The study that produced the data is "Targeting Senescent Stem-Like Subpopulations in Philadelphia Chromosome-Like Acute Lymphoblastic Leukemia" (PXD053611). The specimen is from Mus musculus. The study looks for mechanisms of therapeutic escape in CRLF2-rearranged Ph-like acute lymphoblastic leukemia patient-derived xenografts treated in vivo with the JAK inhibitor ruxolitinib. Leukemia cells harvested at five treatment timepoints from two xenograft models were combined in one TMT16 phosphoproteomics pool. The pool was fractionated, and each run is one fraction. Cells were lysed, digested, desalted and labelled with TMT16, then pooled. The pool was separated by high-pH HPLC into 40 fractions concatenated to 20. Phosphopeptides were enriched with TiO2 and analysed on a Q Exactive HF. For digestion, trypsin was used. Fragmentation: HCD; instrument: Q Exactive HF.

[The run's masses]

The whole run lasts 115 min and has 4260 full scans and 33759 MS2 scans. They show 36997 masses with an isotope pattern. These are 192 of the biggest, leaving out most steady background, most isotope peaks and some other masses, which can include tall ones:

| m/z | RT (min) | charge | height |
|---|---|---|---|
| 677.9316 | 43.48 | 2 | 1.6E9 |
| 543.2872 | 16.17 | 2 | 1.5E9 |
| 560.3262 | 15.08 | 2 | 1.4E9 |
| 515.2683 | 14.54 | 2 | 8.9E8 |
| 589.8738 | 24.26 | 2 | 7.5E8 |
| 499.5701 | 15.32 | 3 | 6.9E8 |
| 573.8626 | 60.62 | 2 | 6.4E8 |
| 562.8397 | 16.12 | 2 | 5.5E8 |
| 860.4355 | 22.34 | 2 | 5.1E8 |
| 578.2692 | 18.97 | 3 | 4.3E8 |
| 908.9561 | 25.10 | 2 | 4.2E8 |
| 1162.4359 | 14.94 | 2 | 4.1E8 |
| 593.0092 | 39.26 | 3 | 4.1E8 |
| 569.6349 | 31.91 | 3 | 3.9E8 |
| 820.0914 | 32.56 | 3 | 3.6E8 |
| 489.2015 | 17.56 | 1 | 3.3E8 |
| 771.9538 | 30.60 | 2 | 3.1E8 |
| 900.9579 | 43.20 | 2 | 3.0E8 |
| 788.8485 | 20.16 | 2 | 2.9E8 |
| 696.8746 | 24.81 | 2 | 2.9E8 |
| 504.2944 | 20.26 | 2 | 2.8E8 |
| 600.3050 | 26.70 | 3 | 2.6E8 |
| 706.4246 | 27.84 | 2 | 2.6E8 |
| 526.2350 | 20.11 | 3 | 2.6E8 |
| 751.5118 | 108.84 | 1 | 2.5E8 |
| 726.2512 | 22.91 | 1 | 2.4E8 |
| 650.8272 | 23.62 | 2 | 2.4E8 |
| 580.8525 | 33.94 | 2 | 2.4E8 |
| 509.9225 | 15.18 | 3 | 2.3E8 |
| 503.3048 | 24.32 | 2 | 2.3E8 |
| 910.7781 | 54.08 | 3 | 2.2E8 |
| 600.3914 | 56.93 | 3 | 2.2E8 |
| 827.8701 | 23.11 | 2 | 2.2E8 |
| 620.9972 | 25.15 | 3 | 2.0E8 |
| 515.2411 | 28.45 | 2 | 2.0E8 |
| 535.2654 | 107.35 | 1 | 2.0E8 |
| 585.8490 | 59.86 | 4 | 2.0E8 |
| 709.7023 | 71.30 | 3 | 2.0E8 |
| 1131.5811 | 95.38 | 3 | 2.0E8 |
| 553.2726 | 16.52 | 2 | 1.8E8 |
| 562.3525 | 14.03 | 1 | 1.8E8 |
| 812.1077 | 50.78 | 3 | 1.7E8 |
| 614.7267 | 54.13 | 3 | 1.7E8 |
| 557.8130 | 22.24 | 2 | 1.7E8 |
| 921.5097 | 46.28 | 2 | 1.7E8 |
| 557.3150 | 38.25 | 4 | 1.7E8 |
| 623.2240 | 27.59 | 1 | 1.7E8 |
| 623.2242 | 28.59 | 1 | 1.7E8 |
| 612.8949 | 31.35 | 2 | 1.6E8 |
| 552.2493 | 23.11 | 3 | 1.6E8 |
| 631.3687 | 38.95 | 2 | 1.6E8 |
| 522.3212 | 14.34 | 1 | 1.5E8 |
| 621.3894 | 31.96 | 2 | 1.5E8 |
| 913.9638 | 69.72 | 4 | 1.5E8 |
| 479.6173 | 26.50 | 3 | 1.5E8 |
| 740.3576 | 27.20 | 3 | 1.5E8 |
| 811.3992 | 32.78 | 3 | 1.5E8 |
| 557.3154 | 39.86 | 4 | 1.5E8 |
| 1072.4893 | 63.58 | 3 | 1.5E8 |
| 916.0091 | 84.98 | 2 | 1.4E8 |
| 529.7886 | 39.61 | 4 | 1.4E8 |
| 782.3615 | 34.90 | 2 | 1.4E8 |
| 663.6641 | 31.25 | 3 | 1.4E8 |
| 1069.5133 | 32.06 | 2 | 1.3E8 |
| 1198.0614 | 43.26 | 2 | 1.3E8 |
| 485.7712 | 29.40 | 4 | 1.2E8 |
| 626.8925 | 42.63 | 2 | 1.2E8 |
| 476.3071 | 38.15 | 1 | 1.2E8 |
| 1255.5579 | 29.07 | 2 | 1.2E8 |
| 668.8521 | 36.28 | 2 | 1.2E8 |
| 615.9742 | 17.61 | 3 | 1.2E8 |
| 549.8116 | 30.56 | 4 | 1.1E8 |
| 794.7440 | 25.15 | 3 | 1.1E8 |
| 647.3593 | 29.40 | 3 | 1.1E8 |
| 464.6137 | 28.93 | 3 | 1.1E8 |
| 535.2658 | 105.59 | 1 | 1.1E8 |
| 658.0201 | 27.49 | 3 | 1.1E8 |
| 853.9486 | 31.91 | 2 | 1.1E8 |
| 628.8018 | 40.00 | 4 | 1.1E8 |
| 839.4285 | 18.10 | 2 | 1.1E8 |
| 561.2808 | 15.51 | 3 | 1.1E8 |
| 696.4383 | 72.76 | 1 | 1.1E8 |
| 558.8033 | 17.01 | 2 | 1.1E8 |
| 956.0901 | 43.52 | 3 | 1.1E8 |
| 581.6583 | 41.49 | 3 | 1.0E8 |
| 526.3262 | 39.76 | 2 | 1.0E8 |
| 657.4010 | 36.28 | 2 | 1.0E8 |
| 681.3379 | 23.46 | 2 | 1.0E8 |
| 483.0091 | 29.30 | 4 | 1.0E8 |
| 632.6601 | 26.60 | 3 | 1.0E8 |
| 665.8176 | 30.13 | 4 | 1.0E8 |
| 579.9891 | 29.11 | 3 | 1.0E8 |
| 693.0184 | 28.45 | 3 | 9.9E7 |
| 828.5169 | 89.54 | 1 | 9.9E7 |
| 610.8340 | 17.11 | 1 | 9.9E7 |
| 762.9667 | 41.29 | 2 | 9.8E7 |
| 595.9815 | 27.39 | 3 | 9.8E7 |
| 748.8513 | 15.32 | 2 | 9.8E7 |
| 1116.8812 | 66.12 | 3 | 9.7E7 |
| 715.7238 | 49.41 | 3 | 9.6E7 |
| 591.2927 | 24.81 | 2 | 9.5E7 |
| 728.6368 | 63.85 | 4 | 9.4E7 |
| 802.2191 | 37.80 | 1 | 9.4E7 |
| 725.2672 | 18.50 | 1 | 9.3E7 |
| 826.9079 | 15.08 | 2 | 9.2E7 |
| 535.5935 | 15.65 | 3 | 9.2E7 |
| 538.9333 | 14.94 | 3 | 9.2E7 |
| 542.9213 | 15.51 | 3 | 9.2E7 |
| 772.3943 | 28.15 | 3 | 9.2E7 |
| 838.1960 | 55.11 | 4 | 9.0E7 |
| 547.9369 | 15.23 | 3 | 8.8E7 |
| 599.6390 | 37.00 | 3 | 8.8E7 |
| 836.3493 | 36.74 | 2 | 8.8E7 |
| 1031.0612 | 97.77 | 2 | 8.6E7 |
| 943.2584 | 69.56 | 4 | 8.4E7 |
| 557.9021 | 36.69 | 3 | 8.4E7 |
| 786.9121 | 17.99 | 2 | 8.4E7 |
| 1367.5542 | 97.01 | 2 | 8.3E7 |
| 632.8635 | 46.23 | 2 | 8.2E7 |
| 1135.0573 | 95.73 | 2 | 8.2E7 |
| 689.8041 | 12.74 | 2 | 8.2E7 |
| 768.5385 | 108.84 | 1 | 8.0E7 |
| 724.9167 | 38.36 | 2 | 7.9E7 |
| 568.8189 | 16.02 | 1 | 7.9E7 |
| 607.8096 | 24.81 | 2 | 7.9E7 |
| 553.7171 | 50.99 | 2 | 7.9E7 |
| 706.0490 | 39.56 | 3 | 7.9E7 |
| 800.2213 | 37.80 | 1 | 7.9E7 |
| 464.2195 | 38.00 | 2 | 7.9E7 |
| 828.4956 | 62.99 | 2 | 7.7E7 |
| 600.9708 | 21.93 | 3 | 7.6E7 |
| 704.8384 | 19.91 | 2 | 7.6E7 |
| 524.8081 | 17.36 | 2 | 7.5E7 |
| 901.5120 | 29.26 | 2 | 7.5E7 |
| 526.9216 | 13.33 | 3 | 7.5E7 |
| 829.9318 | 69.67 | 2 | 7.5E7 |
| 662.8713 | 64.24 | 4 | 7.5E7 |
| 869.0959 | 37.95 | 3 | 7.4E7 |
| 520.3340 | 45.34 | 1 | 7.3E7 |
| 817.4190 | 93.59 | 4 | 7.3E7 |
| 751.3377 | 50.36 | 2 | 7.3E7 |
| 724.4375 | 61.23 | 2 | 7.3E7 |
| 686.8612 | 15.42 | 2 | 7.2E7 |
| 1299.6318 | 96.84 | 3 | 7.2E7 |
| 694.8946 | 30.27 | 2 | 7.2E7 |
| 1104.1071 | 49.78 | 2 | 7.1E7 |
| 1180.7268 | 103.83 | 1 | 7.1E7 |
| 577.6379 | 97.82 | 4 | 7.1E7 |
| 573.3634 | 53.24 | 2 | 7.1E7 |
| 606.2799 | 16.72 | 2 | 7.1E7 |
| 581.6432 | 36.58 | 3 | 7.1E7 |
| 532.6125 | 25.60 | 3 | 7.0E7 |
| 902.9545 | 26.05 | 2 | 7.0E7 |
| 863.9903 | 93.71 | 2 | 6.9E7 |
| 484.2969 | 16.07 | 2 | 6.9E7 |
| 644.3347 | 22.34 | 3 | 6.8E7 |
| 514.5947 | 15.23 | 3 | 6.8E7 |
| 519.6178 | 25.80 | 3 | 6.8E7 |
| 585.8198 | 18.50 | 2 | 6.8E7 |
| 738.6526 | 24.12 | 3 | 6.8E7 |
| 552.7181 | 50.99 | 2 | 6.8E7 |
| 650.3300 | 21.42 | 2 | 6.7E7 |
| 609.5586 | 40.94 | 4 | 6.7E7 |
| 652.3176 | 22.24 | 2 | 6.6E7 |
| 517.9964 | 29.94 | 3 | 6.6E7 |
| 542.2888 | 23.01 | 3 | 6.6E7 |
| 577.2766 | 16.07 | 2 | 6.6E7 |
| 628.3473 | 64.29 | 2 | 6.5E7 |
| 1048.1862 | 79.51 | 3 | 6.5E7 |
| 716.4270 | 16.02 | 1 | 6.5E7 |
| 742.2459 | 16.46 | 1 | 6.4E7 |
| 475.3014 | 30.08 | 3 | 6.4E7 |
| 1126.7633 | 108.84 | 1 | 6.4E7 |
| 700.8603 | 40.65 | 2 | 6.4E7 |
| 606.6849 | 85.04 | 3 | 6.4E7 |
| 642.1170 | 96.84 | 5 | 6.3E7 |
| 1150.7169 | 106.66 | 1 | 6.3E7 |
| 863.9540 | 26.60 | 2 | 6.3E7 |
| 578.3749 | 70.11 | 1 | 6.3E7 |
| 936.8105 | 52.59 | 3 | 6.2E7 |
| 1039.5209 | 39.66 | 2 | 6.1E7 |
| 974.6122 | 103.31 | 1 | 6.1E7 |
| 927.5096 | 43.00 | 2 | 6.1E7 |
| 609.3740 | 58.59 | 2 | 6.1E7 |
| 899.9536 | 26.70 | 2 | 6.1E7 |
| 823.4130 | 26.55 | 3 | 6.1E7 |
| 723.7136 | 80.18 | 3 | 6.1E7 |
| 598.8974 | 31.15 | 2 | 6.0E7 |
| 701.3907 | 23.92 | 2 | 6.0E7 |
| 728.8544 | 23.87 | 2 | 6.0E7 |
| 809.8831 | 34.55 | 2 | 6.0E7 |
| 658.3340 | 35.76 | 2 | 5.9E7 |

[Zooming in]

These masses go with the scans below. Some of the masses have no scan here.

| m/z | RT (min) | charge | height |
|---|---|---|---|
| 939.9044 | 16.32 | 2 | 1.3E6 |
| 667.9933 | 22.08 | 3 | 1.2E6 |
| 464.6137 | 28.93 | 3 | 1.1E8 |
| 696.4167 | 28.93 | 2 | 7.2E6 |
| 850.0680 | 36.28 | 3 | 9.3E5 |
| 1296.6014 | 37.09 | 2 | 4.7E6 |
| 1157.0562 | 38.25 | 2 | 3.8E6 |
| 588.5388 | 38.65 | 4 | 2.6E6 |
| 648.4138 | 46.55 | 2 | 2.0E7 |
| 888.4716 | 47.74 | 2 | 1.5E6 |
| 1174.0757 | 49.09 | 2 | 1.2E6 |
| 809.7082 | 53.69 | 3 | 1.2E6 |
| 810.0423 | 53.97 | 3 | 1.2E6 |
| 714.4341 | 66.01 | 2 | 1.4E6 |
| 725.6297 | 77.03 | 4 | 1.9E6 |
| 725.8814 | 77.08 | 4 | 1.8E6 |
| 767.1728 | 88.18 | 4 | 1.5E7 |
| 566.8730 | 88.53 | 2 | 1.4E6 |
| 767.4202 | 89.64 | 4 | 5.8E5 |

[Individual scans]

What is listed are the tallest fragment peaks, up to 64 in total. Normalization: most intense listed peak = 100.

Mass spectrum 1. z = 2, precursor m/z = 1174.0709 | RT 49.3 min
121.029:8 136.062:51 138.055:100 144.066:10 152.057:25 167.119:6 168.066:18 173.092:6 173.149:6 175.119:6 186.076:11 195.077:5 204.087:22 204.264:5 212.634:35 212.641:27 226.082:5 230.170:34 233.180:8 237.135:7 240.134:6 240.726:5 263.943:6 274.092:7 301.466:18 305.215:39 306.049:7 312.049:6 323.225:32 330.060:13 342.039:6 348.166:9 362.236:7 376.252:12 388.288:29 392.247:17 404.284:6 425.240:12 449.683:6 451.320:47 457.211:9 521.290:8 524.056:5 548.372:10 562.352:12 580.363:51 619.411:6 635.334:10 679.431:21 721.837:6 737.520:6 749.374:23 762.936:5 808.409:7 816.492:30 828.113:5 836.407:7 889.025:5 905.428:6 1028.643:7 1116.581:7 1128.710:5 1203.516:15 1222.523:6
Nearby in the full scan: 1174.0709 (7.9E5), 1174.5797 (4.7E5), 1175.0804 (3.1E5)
Shortlist: {"(tmtpro)-SENNSS(ph)NSDIVHVEK(tmtpro)": "55%", "(tmtpro)-SENNSSNS(ph)DIVHVEK(tmtpro)": "40%"}
The doubt is over which residue is modified.
Peak assignments (best match):
| m/z | ion |
|---|---|
| 305.22 | intact tag |
| 392.25 | b1 |
| 451.32 | y1 |
| 521.29 | b2 |
| 562.35 | y2-H2O |
| 580.36 | y2 |
| 635.33 | b3 |
| 679.43 | y3 |
| 749.37 | b4 |
| 808.41 | a5 |
| 816.49 | y4 |
| 836.41 | b5 |
| 905.43 | b6-H3PO4 |
| 1028.64 | y6 |

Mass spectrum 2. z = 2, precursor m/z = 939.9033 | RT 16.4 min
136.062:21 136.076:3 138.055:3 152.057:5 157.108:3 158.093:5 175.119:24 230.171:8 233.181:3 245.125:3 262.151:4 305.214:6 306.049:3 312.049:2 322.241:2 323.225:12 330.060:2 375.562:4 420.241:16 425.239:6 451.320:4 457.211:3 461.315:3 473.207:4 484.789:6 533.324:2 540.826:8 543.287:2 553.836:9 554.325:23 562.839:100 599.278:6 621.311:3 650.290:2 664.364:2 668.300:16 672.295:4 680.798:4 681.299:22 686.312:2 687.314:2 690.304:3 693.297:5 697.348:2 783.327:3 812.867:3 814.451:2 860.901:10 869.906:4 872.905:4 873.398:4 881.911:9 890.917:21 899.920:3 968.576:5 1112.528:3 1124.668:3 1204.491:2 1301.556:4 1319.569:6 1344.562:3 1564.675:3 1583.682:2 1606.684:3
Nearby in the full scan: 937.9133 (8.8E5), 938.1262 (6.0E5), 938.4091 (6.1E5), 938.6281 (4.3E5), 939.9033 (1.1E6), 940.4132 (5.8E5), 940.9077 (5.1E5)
Shortlist: {"(tmtpro)-DGYGGSRDS(ph)YSSSR isolated at M+1": "80%", "other": "20%"}
Peak assignments:
| m/z | ion |
|---|---|
| 136.08 | imm. Y |
| 157.11 | y1-H2O |
| 158.09 | y1-NH3 |
| 175.12 | y1 |
| 245.13 | y2-NH3 |
| 262.15 | y2 |
| 305.21 | intact tag |
| 420.24 | b1 |
| 599.28 | y5 |
| 668.30 | y6-H3PO4 |
| 680.80 | y13-H3PO4(2+) |
| 681.30 | y13-H3PO4(2+) isotope |
| 697.35 | b4 |
| 783.33 | y7-H3PO4 |
| 1112.53 | b8 |

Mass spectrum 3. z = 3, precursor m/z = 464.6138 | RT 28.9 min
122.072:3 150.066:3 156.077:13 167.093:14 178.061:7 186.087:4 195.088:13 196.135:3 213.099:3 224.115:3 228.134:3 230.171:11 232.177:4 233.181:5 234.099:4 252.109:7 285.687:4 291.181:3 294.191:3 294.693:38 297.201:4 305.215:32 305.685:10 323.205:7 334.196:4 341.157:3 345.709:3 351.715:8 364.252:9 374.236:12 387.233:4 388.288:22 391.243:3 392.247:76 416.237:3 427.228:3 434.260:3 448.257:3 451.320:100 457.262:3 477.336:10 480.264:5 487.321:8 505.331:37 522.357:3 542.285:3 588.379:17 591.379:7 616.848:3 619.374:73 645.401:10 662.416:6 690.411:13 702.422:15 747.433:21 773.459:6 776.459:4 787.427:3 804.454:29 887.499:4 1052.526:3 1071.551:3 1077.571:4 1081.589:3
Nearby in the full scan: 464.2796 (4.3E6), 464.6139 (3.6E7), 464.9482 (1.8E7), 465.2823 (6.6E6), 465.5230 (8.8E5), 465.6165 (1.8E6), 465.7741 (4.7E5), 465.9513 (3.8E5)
Shortlist: {"(tmtpro)-NTGIGGHK(tmtpro)": "90%"}
Peak assignments:
| m/z | ion |
|---|---|
| 228.13 | int GIG |
| 252.11 | int GGH |
| 294.69 | y2(2+) |
| 305.22 | intact tag |
| 323.21 | y3(2+) |
| 351.72 | y4(2+) |
| 451.32 | y1 |
| 588.38 | y2 |
| 645.40 | y3 |
| 662.42 | a4 |
| 690.41 | b4 |
| 702.42 | y4 |
| 747.43 | b5 |
| 776.46 | a6 |
| 787.43 | b6-NH3 |
| 804.45 | b6 |

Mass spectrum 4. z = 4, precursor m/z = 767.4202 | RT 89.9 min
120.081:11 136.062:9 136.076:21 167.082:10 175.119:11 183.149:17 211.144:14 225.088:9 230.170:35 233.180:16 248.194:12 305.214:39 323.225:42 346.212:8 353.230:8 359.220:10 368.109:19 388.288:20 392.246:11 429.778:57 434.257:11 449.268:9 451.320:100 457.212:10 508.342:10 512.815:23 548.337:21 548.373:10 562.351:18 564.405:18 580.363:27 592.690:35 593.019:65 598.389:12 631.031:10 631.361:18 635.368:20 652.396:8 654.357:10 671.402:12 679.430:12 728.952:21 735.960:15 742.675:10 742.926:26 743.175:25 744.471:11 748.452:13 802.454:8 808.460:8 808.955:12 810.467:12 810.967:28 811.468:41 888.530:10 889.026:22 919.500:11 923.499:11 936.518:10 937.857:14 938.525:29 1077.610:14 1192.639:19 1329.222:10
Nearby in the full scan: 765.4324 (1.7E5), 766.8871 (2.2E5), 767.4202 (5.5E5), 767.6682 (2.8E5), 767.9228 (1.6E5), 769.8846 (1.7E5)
Shortlist: {"(tmtpro)-SGVSITIDDPVRTAQVPS(ph)PPRGK(tmtpro) isolated at M+1": "95%"}
Peak assignments:
| m/z | ion |
|---|---|
| 305.21 | intact tag |
| 353.23 | int PVR |
| 392.25 | b1 |
| 429.78 | y5(2+) |
| 449.27 | b2 |
| 451.32 | y1 |
| 508.34 | y2 |
| 512.82 | y7-H3PO4(2+) |
| 548.34 | b3 |
| 562.35 | y8-H3PO4(2+) |
| 635.37 | b4 |
| 742.68 | precursor-H3PO4(4+) |
| 742.93 | precursor-H3PO4(4+) isotope |
| 743.18 | precursor-H3PO4(4+) 2nd isotope |
| 744.47 | y4-NH3 |
| 748.45 | b5 |
| 888.53 | y14-H3PO4(2+) |
| 889.03 | y14-H3PO4(2+) isotope |
| 1077.61 | b8 |
| 1192.64 | b9 |

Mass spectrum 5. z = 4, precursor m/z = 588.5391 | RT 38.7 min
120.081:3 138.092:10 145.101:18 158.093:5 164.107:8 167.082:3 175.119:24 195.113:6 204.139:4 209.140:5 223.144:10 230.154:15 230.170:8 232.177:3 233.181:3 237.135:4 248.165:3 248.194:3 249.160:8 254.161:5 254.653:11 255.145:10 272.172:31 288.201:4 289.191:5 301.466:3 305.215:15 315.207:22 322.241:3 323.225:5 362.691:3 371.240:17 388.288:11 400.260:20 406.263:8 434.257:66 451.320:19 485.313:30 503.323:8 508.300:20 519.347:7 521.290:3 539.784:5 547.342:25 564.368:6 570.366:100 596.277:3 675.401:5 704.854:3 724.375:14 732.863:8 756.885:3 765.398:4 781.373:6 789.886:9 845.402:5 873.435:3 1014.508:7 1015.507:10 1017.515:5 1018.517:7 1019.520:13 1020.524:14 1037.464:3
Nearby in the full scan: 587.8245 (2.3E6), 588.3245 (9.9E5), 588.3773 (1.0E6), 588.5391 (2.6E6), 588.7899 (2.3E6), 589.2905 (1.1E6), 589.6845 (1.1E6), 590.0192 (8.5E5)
Shortlist: {"(tmtpro)-EIQNGTLRES(ph)DSEHVPR": "65%", "(tmtpro)-EIQNGT(ph)LRESDSEHVPR": "35%"}
The doubt is over which residue is modified.
Peak assignments (best match):
| m/z | ion |
|---|---|
| 158.09 | y1-NH3 |
| 175.12 | y1 |
| 254.16 | y2-H2O |
| 254.65 | y4(2+) |
| 255.15 | y2-NH3 |
| 272.17 | y2 |
| 305.22 | intact tag |
| 362.69 | y6(2+) |
| 371.24 | y3 |
| 406.26 | a1 |
| 434.26 | b1 |
| 508.30 | y4 |
| 519.35 | a2 |
| 547.34 | b2 |
| 675.40 | b3 |
| 724.38 | y6 |
| 732.86 | y13-H3PO4(2+) |
| 765.40 | b11-H3PO4(2+) |
| 789.89 | y14-H3PO4(2+) |
| 873.44 | b13-H3PO4(2+) |
| 1037.46 | y9-H3PO4 |

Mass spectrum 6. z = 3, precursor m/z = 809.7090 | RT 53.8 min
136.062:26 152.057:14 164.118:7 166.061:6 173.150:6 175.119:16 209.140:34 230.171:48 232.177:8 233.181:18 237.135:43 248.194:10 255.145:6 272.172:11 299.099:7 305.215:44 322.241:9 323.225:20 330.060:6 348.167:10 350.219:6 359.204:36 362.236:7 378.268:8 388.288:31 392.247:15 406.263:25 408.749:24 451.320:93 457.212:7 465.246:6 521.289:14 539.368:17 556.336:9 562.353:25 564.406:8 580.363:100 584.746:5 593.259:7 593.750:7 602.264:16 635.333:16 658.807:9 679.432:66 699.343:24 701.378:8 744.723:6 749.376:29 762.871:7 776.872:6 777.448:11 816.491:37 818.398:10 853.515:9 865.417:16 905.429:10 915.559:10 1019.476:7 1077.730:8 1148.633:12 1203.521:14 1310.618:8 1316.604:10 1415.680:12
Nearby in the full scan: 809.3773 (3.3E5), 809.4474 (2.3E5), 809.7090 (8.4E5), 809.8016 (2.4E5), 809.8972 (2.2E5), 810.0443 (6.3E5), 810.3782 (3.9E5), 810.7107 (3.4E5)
Shortlist: {"(tmtpro)-SENNS(ph)SNS(ph)DIVHVEK(tmtpro)": "65%", "(tmtpro)-SENNSS(ph)NS(ph)DIVHVEK(tmtpro)": "30%"}
The doubt is over which residue is modified.
Peak assignments (best match):
| m/z | ion |
|---|---|
| 305.22 | intact tag |
| 350.22 | int IVH |
| 392.25 | b1 |
| 408.75 | y4(2+) |
| 451.32 | y1 |
| 465.25 | int DIVH |
| 521.29 | b2 |
| 562.35 | y2-H2O |
| 580.36 | y2 |
| 635.33 | b3 |
| 679.43 | y3 |
| 749.38 | b4 |
| 816.49 | y4 |
| 818.40 | b5-H3PO4 |
| 905.43 | b6-H3PO4 |
| 915.56 | y5 |
| 1019.48 | b7-H3PO4 |

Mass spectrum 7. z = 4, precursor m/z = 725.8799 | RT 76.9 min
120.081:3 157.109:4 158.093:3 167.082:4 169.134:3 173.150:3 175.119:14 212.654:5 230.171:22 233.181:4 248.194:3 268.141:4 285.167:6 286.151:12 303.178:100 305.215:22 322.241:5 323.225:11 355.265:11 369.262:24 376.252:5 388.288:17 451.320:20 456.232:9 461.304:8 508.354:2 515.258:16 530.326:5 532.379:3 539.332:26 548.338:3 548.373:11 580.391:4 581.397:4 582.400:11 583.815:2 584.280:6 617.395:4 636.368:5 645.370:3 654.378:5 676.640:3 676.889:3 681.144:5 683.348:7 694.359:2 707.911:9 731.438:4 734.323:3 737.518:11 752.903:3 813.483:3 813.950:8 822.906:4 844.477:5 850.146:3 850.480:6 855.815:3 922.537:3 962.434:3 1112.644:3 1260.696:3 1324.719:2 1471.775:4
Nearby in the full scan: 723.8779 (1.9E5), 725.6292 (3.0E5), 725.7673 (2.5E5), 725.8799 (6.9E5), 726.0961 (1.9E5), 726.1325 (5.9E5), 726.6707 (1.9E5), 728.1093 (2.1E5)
Shortlist: {"(tmtpro)-K(tmtpro)PSSS(ph)PDLWK(tmtpro)VS(ph)PDQR isolated at M+1": "90%", "(tmtpro)-K(tmtpro)PSS(ph)SPDLWK(tmtpro)VS(ph)PDQR isolated at M+1": "5%"}
The doubt is over which residue is modified.
Peak assignments (best match):
| m/z | ion |
|---|---|
| 157.11 | y1-H2O |
| 158.09 | y1-NH3 |
| 175.12 | y1 |
| 285.17 | y2-H2O |
| 286.15 | y2-NH3 |
| 303.18 | y2 |
| 305.22 | intact tag |
| 369.26 | b1(2+) |
| 461.30 | b3(2+) |
| 515.26 | y4 |
| 532.38 | int K(tmtpro)V |
| 539.33 | b5-H3PO4(2+) |
| 584.28 | y5-H3PO4 |
| 645.37 | b7-H3PO4(2+) |
| 683.35 | y6-H3PO4 |
| 694.36 | b7(2+) |
| 707.91 | y9-H3PO4(2+) |
| 737.52 | b1 |
| 813.95 | y11-H3PO4(2+) |

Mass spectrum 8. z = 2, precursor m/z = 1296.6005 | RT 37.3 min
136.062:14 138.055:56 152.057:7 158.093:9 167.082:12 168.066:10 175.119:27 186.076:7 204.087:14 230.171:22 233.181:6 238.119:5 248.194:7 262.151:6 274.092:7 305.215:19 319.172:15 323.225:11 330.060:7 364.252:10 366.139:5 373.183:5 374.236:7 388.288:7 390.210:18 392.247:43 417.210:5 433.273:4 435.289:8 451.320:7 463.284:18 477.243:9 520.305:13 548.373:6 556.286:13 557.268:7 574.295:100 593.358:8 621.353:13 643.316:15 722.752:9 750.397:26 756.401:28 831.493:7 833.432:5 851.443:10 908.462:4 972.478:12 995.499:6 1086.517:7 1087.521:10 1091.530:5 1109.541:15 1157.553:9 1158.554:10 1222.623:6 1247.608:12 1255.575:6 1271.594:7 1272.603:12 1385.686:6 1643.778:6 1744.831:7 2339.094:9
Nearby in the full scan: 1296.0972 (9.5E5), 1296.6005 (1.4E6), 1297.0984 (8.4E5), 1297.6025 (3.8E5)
Shortlist: {"(tmtpro)-SAGTETGSNINANSELS(ph)PSAGSR isolated at M+1": "99%"}
Peak assignments:
| m/z | ion |
|---|---|
| 158.09 | y1-NH3 |
| 175.12 | y1 |
| 262.15 | y2 |
| 305.22 | intact tag |
| 319.17 | y3 |
| 364.25 | a1 |
| 373.18 | y4-NH3 |
| 390.21 | y4 |
| 392.25 | b1 |
| 435.29 | a2 |
| 463.28 | b2 |
| 477.24 | y5 |
| 520.31 | b3 |
| 556.29 | y6-H2O |
| 557.27 | y6-NH3 |
| 574.30 | y6 |
| 593.36 | a4 |
| 621.35 | b4 |
| 643.32 | y7-H3PO4 |
| 750.40 | b5 |
| 756.40 | y8-H3PO4 |
| 833.43 | b6-H2O |
| 851.44 | b6 |
| 908.46 | b7 |
| 972.48 | y10-H3PO4 |
| 995.50 | b8 |
| 1086.52 | y11-H3PO4 |
| 1087.52 | y11-H3PO4 isotope |
| 1091.53 | b9-H2O |
| 1109.54 | b9 |
| 1157.55 | y12-H3PO4 |
| 1158.55 | y12-H3PO4 isotope |
| 1222.62 | b10 |
| 1271.59 | y13-H3PO4 |
| 1272.60 | y13-H3PO4 isotope |

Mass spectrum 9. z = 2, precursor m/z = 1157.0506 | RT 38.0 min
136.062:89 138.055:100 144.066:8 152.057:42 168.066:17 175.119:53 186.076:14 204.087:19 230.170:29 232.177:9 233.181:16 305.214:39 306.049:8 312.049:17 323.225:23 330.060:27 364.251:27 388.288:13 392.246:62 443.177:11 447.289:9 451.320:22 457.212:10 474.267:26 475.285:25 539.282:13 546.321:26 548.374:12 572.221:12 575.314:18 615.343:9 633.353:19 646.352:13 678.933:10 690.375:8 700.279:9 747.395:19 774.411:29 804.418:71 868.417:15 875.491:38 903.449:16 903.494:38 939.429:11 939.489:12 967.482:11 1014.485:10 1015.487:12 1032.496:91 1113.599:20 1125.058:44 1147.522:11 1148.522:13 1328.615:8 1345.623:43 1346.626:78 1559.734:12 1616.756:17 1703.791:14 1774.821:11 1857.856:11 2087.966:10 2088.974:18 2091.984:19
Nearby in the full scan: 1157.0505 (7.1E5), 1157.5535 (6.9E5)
Shortlist: {"(tmtpro)-SM(ox)ASGGGVPTDEEQATGLER isolated at M+1": "55%", "other": "45%"}
Peak assignments:
| m/z | ion |
|---|---|
| 175.12 | y1 |
| 305.21 | intact tag |
| 364.25 | a1 |
| 392.25 | b1 |
| 443.18 | int PTDE |
| 474.27 | y4 |
| 475.29 | b2-CH4SO |
| 539.28 | b2 |
| 546.32 | b3-CH4SO |
| 572.22 | int PTDEE |
| 575.31 | y5 |
| 633.35 | b4-CH4SO |
| 646.35 | y6 |
| 690.38 | b5-CH4SO |
| 700.28 | int PTDEEQ |
| 747.40 | b6-CH4SO |
| 774.41 | y7 |
| 804.42 | b7-CH4SO |
| 868.42 | b7 |
| 903.45 | y8 |
| 939.49 | a8 |
| 967.48 | b8 |
| 1014.49 | y9-H2O |
| 1015.49 | y9-H2O isotope |
| 1032.50 | y9 |
| 1147.52 | y10 |
| 1148.52 | y10 isotope |
| 1345.62 | y12 |
| 1346.63 | y12 isotope |

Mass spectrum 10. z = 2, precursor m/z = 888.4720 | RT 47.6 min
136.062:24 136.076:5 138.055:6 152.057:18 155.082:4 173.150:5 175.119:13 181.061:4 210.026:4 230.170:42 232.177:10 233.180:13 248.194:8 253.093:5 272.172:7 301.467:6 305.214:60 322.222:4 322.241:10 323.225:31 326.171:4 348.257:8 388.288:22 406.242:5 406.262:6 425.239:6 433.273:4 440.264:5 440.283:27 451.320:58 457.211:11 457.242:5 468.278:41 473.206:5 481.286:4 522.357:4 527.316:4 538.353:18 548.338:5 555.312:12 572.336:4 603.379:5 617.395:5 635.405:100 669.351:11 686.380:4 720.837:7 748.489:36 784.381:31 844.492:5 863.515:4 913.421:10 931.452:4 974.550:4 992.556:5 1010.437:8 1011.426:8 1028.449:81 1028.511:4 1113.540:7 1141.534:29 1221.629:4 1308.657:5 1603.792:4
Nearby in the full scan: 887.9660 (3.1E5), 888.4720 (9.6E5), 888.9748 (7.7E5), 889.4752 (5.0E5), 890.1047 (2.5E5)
Shortlist: {"(tmtpro)-YSNDEDLPSK(tmtpro)": "99%"}
Peak assignments:
| m/z | ion |
|---|---|
| 136.08 | imm. Y |
| 305.21 | intact tag |
| 326.17 | int DLP |
| 440.28 | a1 |
| 451.32 | y1 |
| 468.28 | b1 |
| 527.32 | a2 |
| 538.35 | y2 |
| 555.31 | b2 |
| 617.40 | y3-H2O |
| 635.41 | y3 |
| 669.35 | b3 |
| 748.49 | y4 |
| 784.38 | b4 |
| 863.52 | y5 |
| 913.42 | b5 |
| 974.55 | y6-H2O |
| 992.56 | y6 |
| 1010.44 | b6-H2O |
| 1011.43 | b6-NH3 |
| 1028.45 | b6 |
| 1113.54 | a7 |
| 1141.53 | b7 |
| 1221.63 | y8 |
| 1308.66 | y9 |

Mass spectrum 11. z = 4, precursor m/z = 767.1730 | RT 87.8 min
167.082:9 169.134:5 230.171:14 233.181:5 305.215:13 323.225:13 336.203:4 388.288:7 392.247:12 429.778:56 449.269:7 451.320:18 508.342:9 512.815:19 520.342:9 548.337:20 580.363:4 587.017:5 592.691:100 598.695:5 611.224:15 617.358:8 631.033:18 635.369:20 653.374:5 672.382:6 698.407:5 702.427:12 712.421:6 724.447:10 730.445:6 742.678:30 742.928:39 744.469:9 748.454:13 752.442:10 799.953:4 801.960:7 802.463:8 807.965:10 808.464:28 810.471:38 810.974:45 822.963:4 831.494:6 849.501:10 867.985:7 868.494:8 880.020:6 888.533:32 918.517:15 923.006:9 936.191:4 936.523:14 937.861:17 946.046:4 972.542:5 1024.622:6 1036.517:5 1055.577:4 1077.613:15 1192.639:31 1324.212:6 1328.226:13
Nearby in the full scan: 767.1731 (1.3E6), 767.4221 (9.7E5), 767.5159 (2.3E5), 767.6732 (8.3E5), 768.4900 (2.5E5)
Shortlist: {"(tmtpro)-SGVSITIDDPVRTAQVPS(ph)PPRGK(tmtpro)": "99%"}
Peak assignments:
| m/z | ion |
|---|---|
| 305.22 | intact tag |
| 392.25 | b1 |
| 429.78 | y5(2+) |
| 449.27 | b2 |
| 451.32 | y1 |
| 508.34 | y2 |
| 512.82 | y7-H3PO4(2+) |
| 520.34 | a3 |
| 548.34 | b3 |
| 617.36 | b4-H2O |
| 635.37 | b4 |
| 653.37 | int PVRTAQ |
| 712.42 | y11-H3PO4(2+) |
| 730.45 | b5-H2O |
| 742.68 | precursor-H3PO4(4+) |
| 742.93 | precursor-H3PO4(4+) isotope |
| 744.47 | y4-NH3 |
| 748.45 | b5 |
| 831.49 | b6-H2O |
| 849.50 | b6 |
| 888.53 | y14-H3PO4(2+) |
| 923.01 | b15(2+) |
| 946.05 | y15-H3PO4(2+) |
| 972.54 | b16(2+) |
| 1024.62 | y7-H3PO4 |
| 1055.58 | b18-H3PO4(2+) |
| 1077.61 | b8 |
| 1192.64 | b9 |

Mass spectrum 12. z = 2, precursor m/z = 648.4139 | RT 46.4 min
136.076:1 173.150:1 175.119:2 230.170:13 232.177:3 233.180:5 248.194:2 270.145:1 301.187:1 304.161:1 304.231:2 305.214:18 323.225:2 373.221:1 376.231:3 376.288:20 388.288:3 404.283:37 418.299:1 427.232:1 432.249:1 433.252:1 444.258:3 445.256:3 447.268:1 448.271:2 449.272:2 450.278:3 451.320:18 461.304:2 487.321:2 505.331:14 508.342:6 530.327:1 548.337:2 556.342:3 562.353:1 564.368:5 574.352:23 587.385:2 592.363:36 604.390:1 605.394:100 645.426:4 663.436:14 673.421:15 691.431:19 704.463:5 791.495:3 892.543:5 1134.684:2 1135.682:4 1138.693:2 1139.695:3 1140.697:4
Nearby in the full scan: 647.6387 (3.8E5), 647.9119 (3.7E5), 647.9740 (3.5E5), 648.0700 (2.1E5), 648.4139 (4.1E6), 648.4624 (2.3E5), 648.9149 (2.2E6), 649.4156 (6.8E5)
Shortlist: {"(tmtpro)-VTSVPGK(tmtpro)": "90%"}
Peak assignments:
| m/z | ion |
|---|---|
| 305.21 | intact tag |
| 376.29 | a1 |
| 404.28 | b1 |
| 451.32 | y1 |
| 487.32 | b2-H2O |
| 505.33 | b2 |
| 508.34 | y2 |
| 564.37 | a3 |
| 574.35 | b3-H2O |
| 587.39 | y3-H2O |
| 592.36 | b3 |
| 605.39 | y3 |
| 663.44 | a4 |
| 673.42 | b4-H2O |
| 691.43 | b4 |
| 704.46 | y4 |
| 791.50 | y5 |
| 892.54 | y6 |

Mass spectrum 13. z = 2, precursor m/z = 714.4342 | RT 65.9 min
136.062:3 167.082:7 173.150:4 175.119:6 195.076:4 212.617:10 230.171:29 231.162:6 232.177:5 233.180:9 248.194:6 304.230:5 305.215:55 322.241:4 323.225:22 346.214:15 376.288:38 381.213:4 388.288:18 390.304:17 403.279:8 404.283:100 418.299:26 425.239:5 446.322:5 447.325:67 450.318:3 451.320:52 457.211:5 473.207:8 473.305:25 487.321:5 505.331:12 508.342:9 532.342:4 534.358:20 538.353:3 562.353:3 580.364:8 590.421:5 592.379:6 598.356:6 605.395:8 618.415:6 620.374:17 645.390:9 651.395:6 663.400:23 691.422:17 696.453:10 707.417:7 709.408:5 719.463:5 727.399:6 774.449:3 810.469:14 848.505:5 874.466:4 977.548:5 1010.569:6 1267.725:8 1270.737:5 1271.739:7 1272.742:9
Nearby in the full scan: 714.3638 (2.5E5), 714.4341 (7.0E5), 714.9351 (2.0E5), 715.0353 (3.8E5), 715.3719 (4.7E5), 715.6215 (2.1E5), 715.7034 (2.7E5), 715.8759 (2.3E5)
Shortlist: {"(tmtpro)-LSLTEEK(tmtpro)": "85%", "other": "15%"}
Peak assignments:
| m/z | ion |
|---|---|
| 305.22 | intact tag |
| 390.30 | a1 |
| 418.30 | b1 |
| 451.32 | y1 |
| 487.32 | b2-H2O |
| 505.33 | b2 |
| 562.35 | y2-H2O |
| 580.36 | y2 |
| 590.42 | a3 |
| 618.42 | b3 |
| 709.41 | y3 |
| 719.46 | b4 |
| 848.51 | b5 |
| 977.55 | b6 |
| 1010.57 | y6 |

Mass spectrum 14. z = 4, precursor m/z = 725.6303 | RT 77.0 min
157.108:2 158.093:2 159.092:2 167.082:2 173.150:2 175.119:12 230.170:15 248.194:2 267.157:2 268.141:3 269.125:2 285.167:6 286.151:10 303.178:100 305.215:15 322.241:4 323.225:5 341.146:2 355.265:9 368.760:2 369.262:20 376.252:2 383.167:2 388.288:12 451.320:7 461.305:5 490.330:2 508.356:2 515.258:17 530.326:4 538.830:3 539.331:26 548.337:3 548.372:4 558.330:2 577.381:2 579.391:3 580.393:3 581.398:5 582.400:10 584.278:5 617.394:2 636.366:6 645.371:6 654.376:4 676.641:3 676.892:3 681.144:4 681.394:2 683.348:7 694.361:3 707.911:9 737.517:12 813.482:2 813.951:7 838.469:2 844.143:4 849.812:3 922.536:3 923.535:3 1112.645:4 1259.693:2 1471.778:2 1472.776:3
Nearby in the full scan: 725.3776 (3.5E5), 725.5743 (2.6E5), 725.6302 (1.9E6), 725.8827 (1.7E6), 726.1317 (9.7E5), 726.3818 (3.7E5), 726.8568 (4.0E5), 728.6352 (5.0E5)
Shortlist: {"(tmtpro)-K(tmtpro)PSSS(ph)PDLWK(tmtpro)VS(ph)PDQR": "90%", "(tmtpro)-K(tmtpro)PSS(ph)SPDLWK(tmtpro)VS(ph)PDQR": "5%"}
The doubt is over which residue is modified.
Peak assignments (best match):
| m/z | ion |
|---|---|
| 157.11 | y1-H2O |
| 158.09 | y1-NH3 |
| 159.09 | imm. W |
| 175.12 | y1 |
| 285.17 | y2-H2O |
| 286.15 | y2-NH3 |
| 303.18 | y2 |
| 305.22 | intact tag |
| 341.15 | int PDQ |
| 369.26 | b1(2+) |
| 461.31 | b3(2+) |
| 515.26 | y4 |
| 539.33 | b5-H3PO4(2+) |
| 558.33 | y7-H3PO4(2+) |
| 584.28 | y5-H3PO4 |
| 645.37 | b7-H3PO4(2+) |
| 683.35 | y6-H3PO4 |
| 694.36 | b7(2+) |
| 707.91 | y9-H3PO4(2+) |
| 737.52 | b1 |
| 813.95 | y11-H3PO4(2+) |

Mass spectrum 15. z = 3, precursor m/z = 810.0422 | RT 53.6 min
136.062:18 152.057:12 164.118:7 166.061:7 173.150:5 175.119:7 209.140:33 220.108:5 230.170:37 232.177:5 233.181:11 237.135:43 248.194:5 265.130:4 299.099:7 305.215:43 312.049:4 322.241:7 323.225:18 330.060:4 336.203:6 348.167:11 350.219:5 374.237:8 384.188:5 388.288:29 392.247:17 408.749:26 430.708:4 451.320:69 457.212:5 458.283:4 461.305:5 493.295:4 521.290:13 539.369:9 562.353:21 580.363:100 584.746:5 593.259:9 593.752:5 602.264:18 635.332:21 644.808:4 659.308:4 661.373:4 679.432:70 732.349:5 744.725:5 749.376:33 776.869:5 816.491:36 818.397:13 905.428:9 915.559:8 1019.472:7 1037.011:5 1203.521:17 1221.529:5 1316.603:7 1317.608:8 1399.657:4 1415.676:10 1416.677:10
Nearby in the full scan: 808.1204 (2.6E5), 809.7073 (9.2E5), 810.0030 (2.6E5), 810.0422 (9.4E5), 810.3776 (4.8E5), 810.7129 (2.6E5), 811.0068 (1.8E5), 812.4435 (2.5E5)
Shortlist: {"(tmtpro)-SENNS(ph)SNS(ph)DIVHVEK(tmtpro) isolated at M+1": "65%", "(tmtpro)-SENNSS(ph)NS(ph)DIVHVEK(tmtpro) isolated at M+1": "30%"}
The doubt is over which residue is modified.
Peak assignments (best match):
| m/z | ion |
|---|---|
| 209.14 | int VH-CO |
| 237.14 | int VH |
| 305.22 | intact tag |
| 336.20 | int VHV |
| 350.22 | int IVH |
| 392.25 | b1 |
| 408.75 | y4(2+) |
| 451.32 | y1 |
| 458.28 | y5(2+) |
| 493.30 | a2 |
| 521.29 | b2 |
| 562.35 | y2-H2O |
| 580.36 | y2 |
| 635.33 | b3 |
| 679.43 | y3 |
| 732.35 | b4-NH3 |
| 749.38 | b4 |
| 816.49 | y4 |
| 818.40 | b5-H3PO4 |
| 905.43 | b6-H3PO4 |
| 915.56 | y5 |
| 1019.47 | b7-H3PO4 |

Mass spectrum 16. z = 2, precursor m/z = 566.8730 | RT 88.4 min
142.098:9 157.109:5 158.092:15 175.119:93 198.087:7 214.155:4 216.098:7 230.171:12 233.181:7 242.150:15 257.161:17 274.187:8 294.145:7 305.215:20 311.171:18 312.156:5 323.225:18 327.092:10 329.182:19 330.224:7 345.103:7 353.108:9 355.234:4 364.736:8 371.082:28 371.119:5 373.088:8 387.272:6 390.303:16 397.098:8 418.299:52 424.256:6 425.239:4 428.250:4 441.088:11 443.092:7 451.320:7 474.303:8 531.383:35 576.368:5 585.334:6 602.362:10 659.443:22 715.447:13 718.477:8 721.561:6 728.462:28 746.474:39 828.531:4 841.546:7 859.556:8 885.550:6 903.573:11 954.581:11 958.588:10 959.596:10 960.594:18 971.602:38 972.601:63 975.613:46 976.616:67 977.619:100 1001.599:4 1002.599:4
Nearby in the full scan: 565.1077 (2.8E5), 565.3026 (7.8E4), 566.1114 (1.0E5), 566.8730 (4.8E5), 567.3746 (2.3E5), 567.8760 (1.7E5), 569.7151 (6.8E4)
Shortlist: {"(tmtpro)-LIQSIVR": "90%"}
Peak assignments:
| m/z | ion |
|---|---|
| 157.11 | y1-H2O |
| 158.09 | y1-NH3 |
| 175.12 | y1 |
| 257.16 | y2-NH3 |
| 274.19 | y2 |
| 305.22 | intact tag |
| 311.17 | int IQS-H2O |
| 329.18 | int IQS |
| 387.27 | y3 |
| 390.30 | a1 |
| 418.30 | b1 |
| 428.25 | int QSIV |
| 474.30 | y4 |
| 531.38 | b2 |
| 585.33 | y5-NH3 |
| 602.36 | y5 |
| 659.44 | b3 |
| 715.45 | y6 |
| 718.48 | a4 |
| 728.46 | b4-H2O |
| 746.47 | b4 |
| 841.55 | b5-H2O |
| 859.56 | b5 |

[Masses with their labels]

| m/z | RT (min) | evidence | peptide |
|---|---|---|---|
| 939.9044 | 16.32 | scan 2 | (tmtpro)-DGYGGSRDS(ph)YSSSR isolated at M+1 (uncertain) |
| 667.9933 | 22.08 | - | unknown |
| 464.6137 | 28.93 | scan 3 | (tmtpro)-NTGIGGHK(tmtpro) |
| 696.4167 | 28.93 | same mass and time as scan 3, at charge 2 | (tmtpro)-NTGIGGHK(tmtpro) |
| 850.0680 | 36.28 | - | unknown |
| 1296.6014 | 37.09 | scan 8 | (tmtpro)-SAGTETGSNINANSELS(ph)PSAGSR isolated at M+1 |
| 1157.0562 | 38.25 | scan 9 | (tmtpro)-SM(ox)ASGGGVPTDEEQATGLER isolated at M+1 (uncertain) |
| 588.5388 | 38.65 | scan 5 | (tmtpro)-EIQNGTLRES(ph)DSEHVPR (site uncertain) |
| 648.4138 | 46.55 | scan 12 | (tmtpro)-VTSVPGK(tmtpro) |
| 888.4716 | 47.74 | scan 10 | (tmtpro)-YSNDEDLPSK(tmtpro) |
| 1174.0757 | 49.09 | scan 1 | (tmtpro)-SENNSS(ph)NSDIVHVEK(tmtpro) (site uncertain) |
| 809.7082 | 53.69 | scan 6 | (tmtpro)-SENNS(ph)SNS(ph)DIVHVEK(tmtpro) (site uncertain) |
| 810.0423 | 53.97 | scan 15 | (tmtpro)-SENNS(ph)SNS(ph)DIVHVEK(tmtpro) isolated at M+1 (site uncertain) |
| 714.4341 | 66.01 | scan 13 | (tmtpro)-LSLTEEK(tmtpro) |
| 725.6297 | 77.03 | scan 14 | (tmtpro)-K(tmtpro)PSSS(ph)PDLWK(tmtpro)VS(ph)PDQR (site uncertain) |
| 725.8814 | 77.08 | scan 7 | (tmtpro)-K(tmtpro)PSSS(ph)PDLWK(tmtpro)VS(ph)PDQR isolated at M+1 (site uncertain) |
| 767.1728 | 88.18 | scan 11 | (tmtpro)-SGVSITIDDPVRTAQVPS(ph)PPRGK(tmtpro) |
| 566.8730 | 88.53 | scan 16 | (tmtpro)-LIQSIVR |
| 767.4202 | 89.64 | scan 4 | (tmtpro)-SGVSITIDDPVRTAQVPS(ph)PPRGK(tmtpro) isolated at M+1 |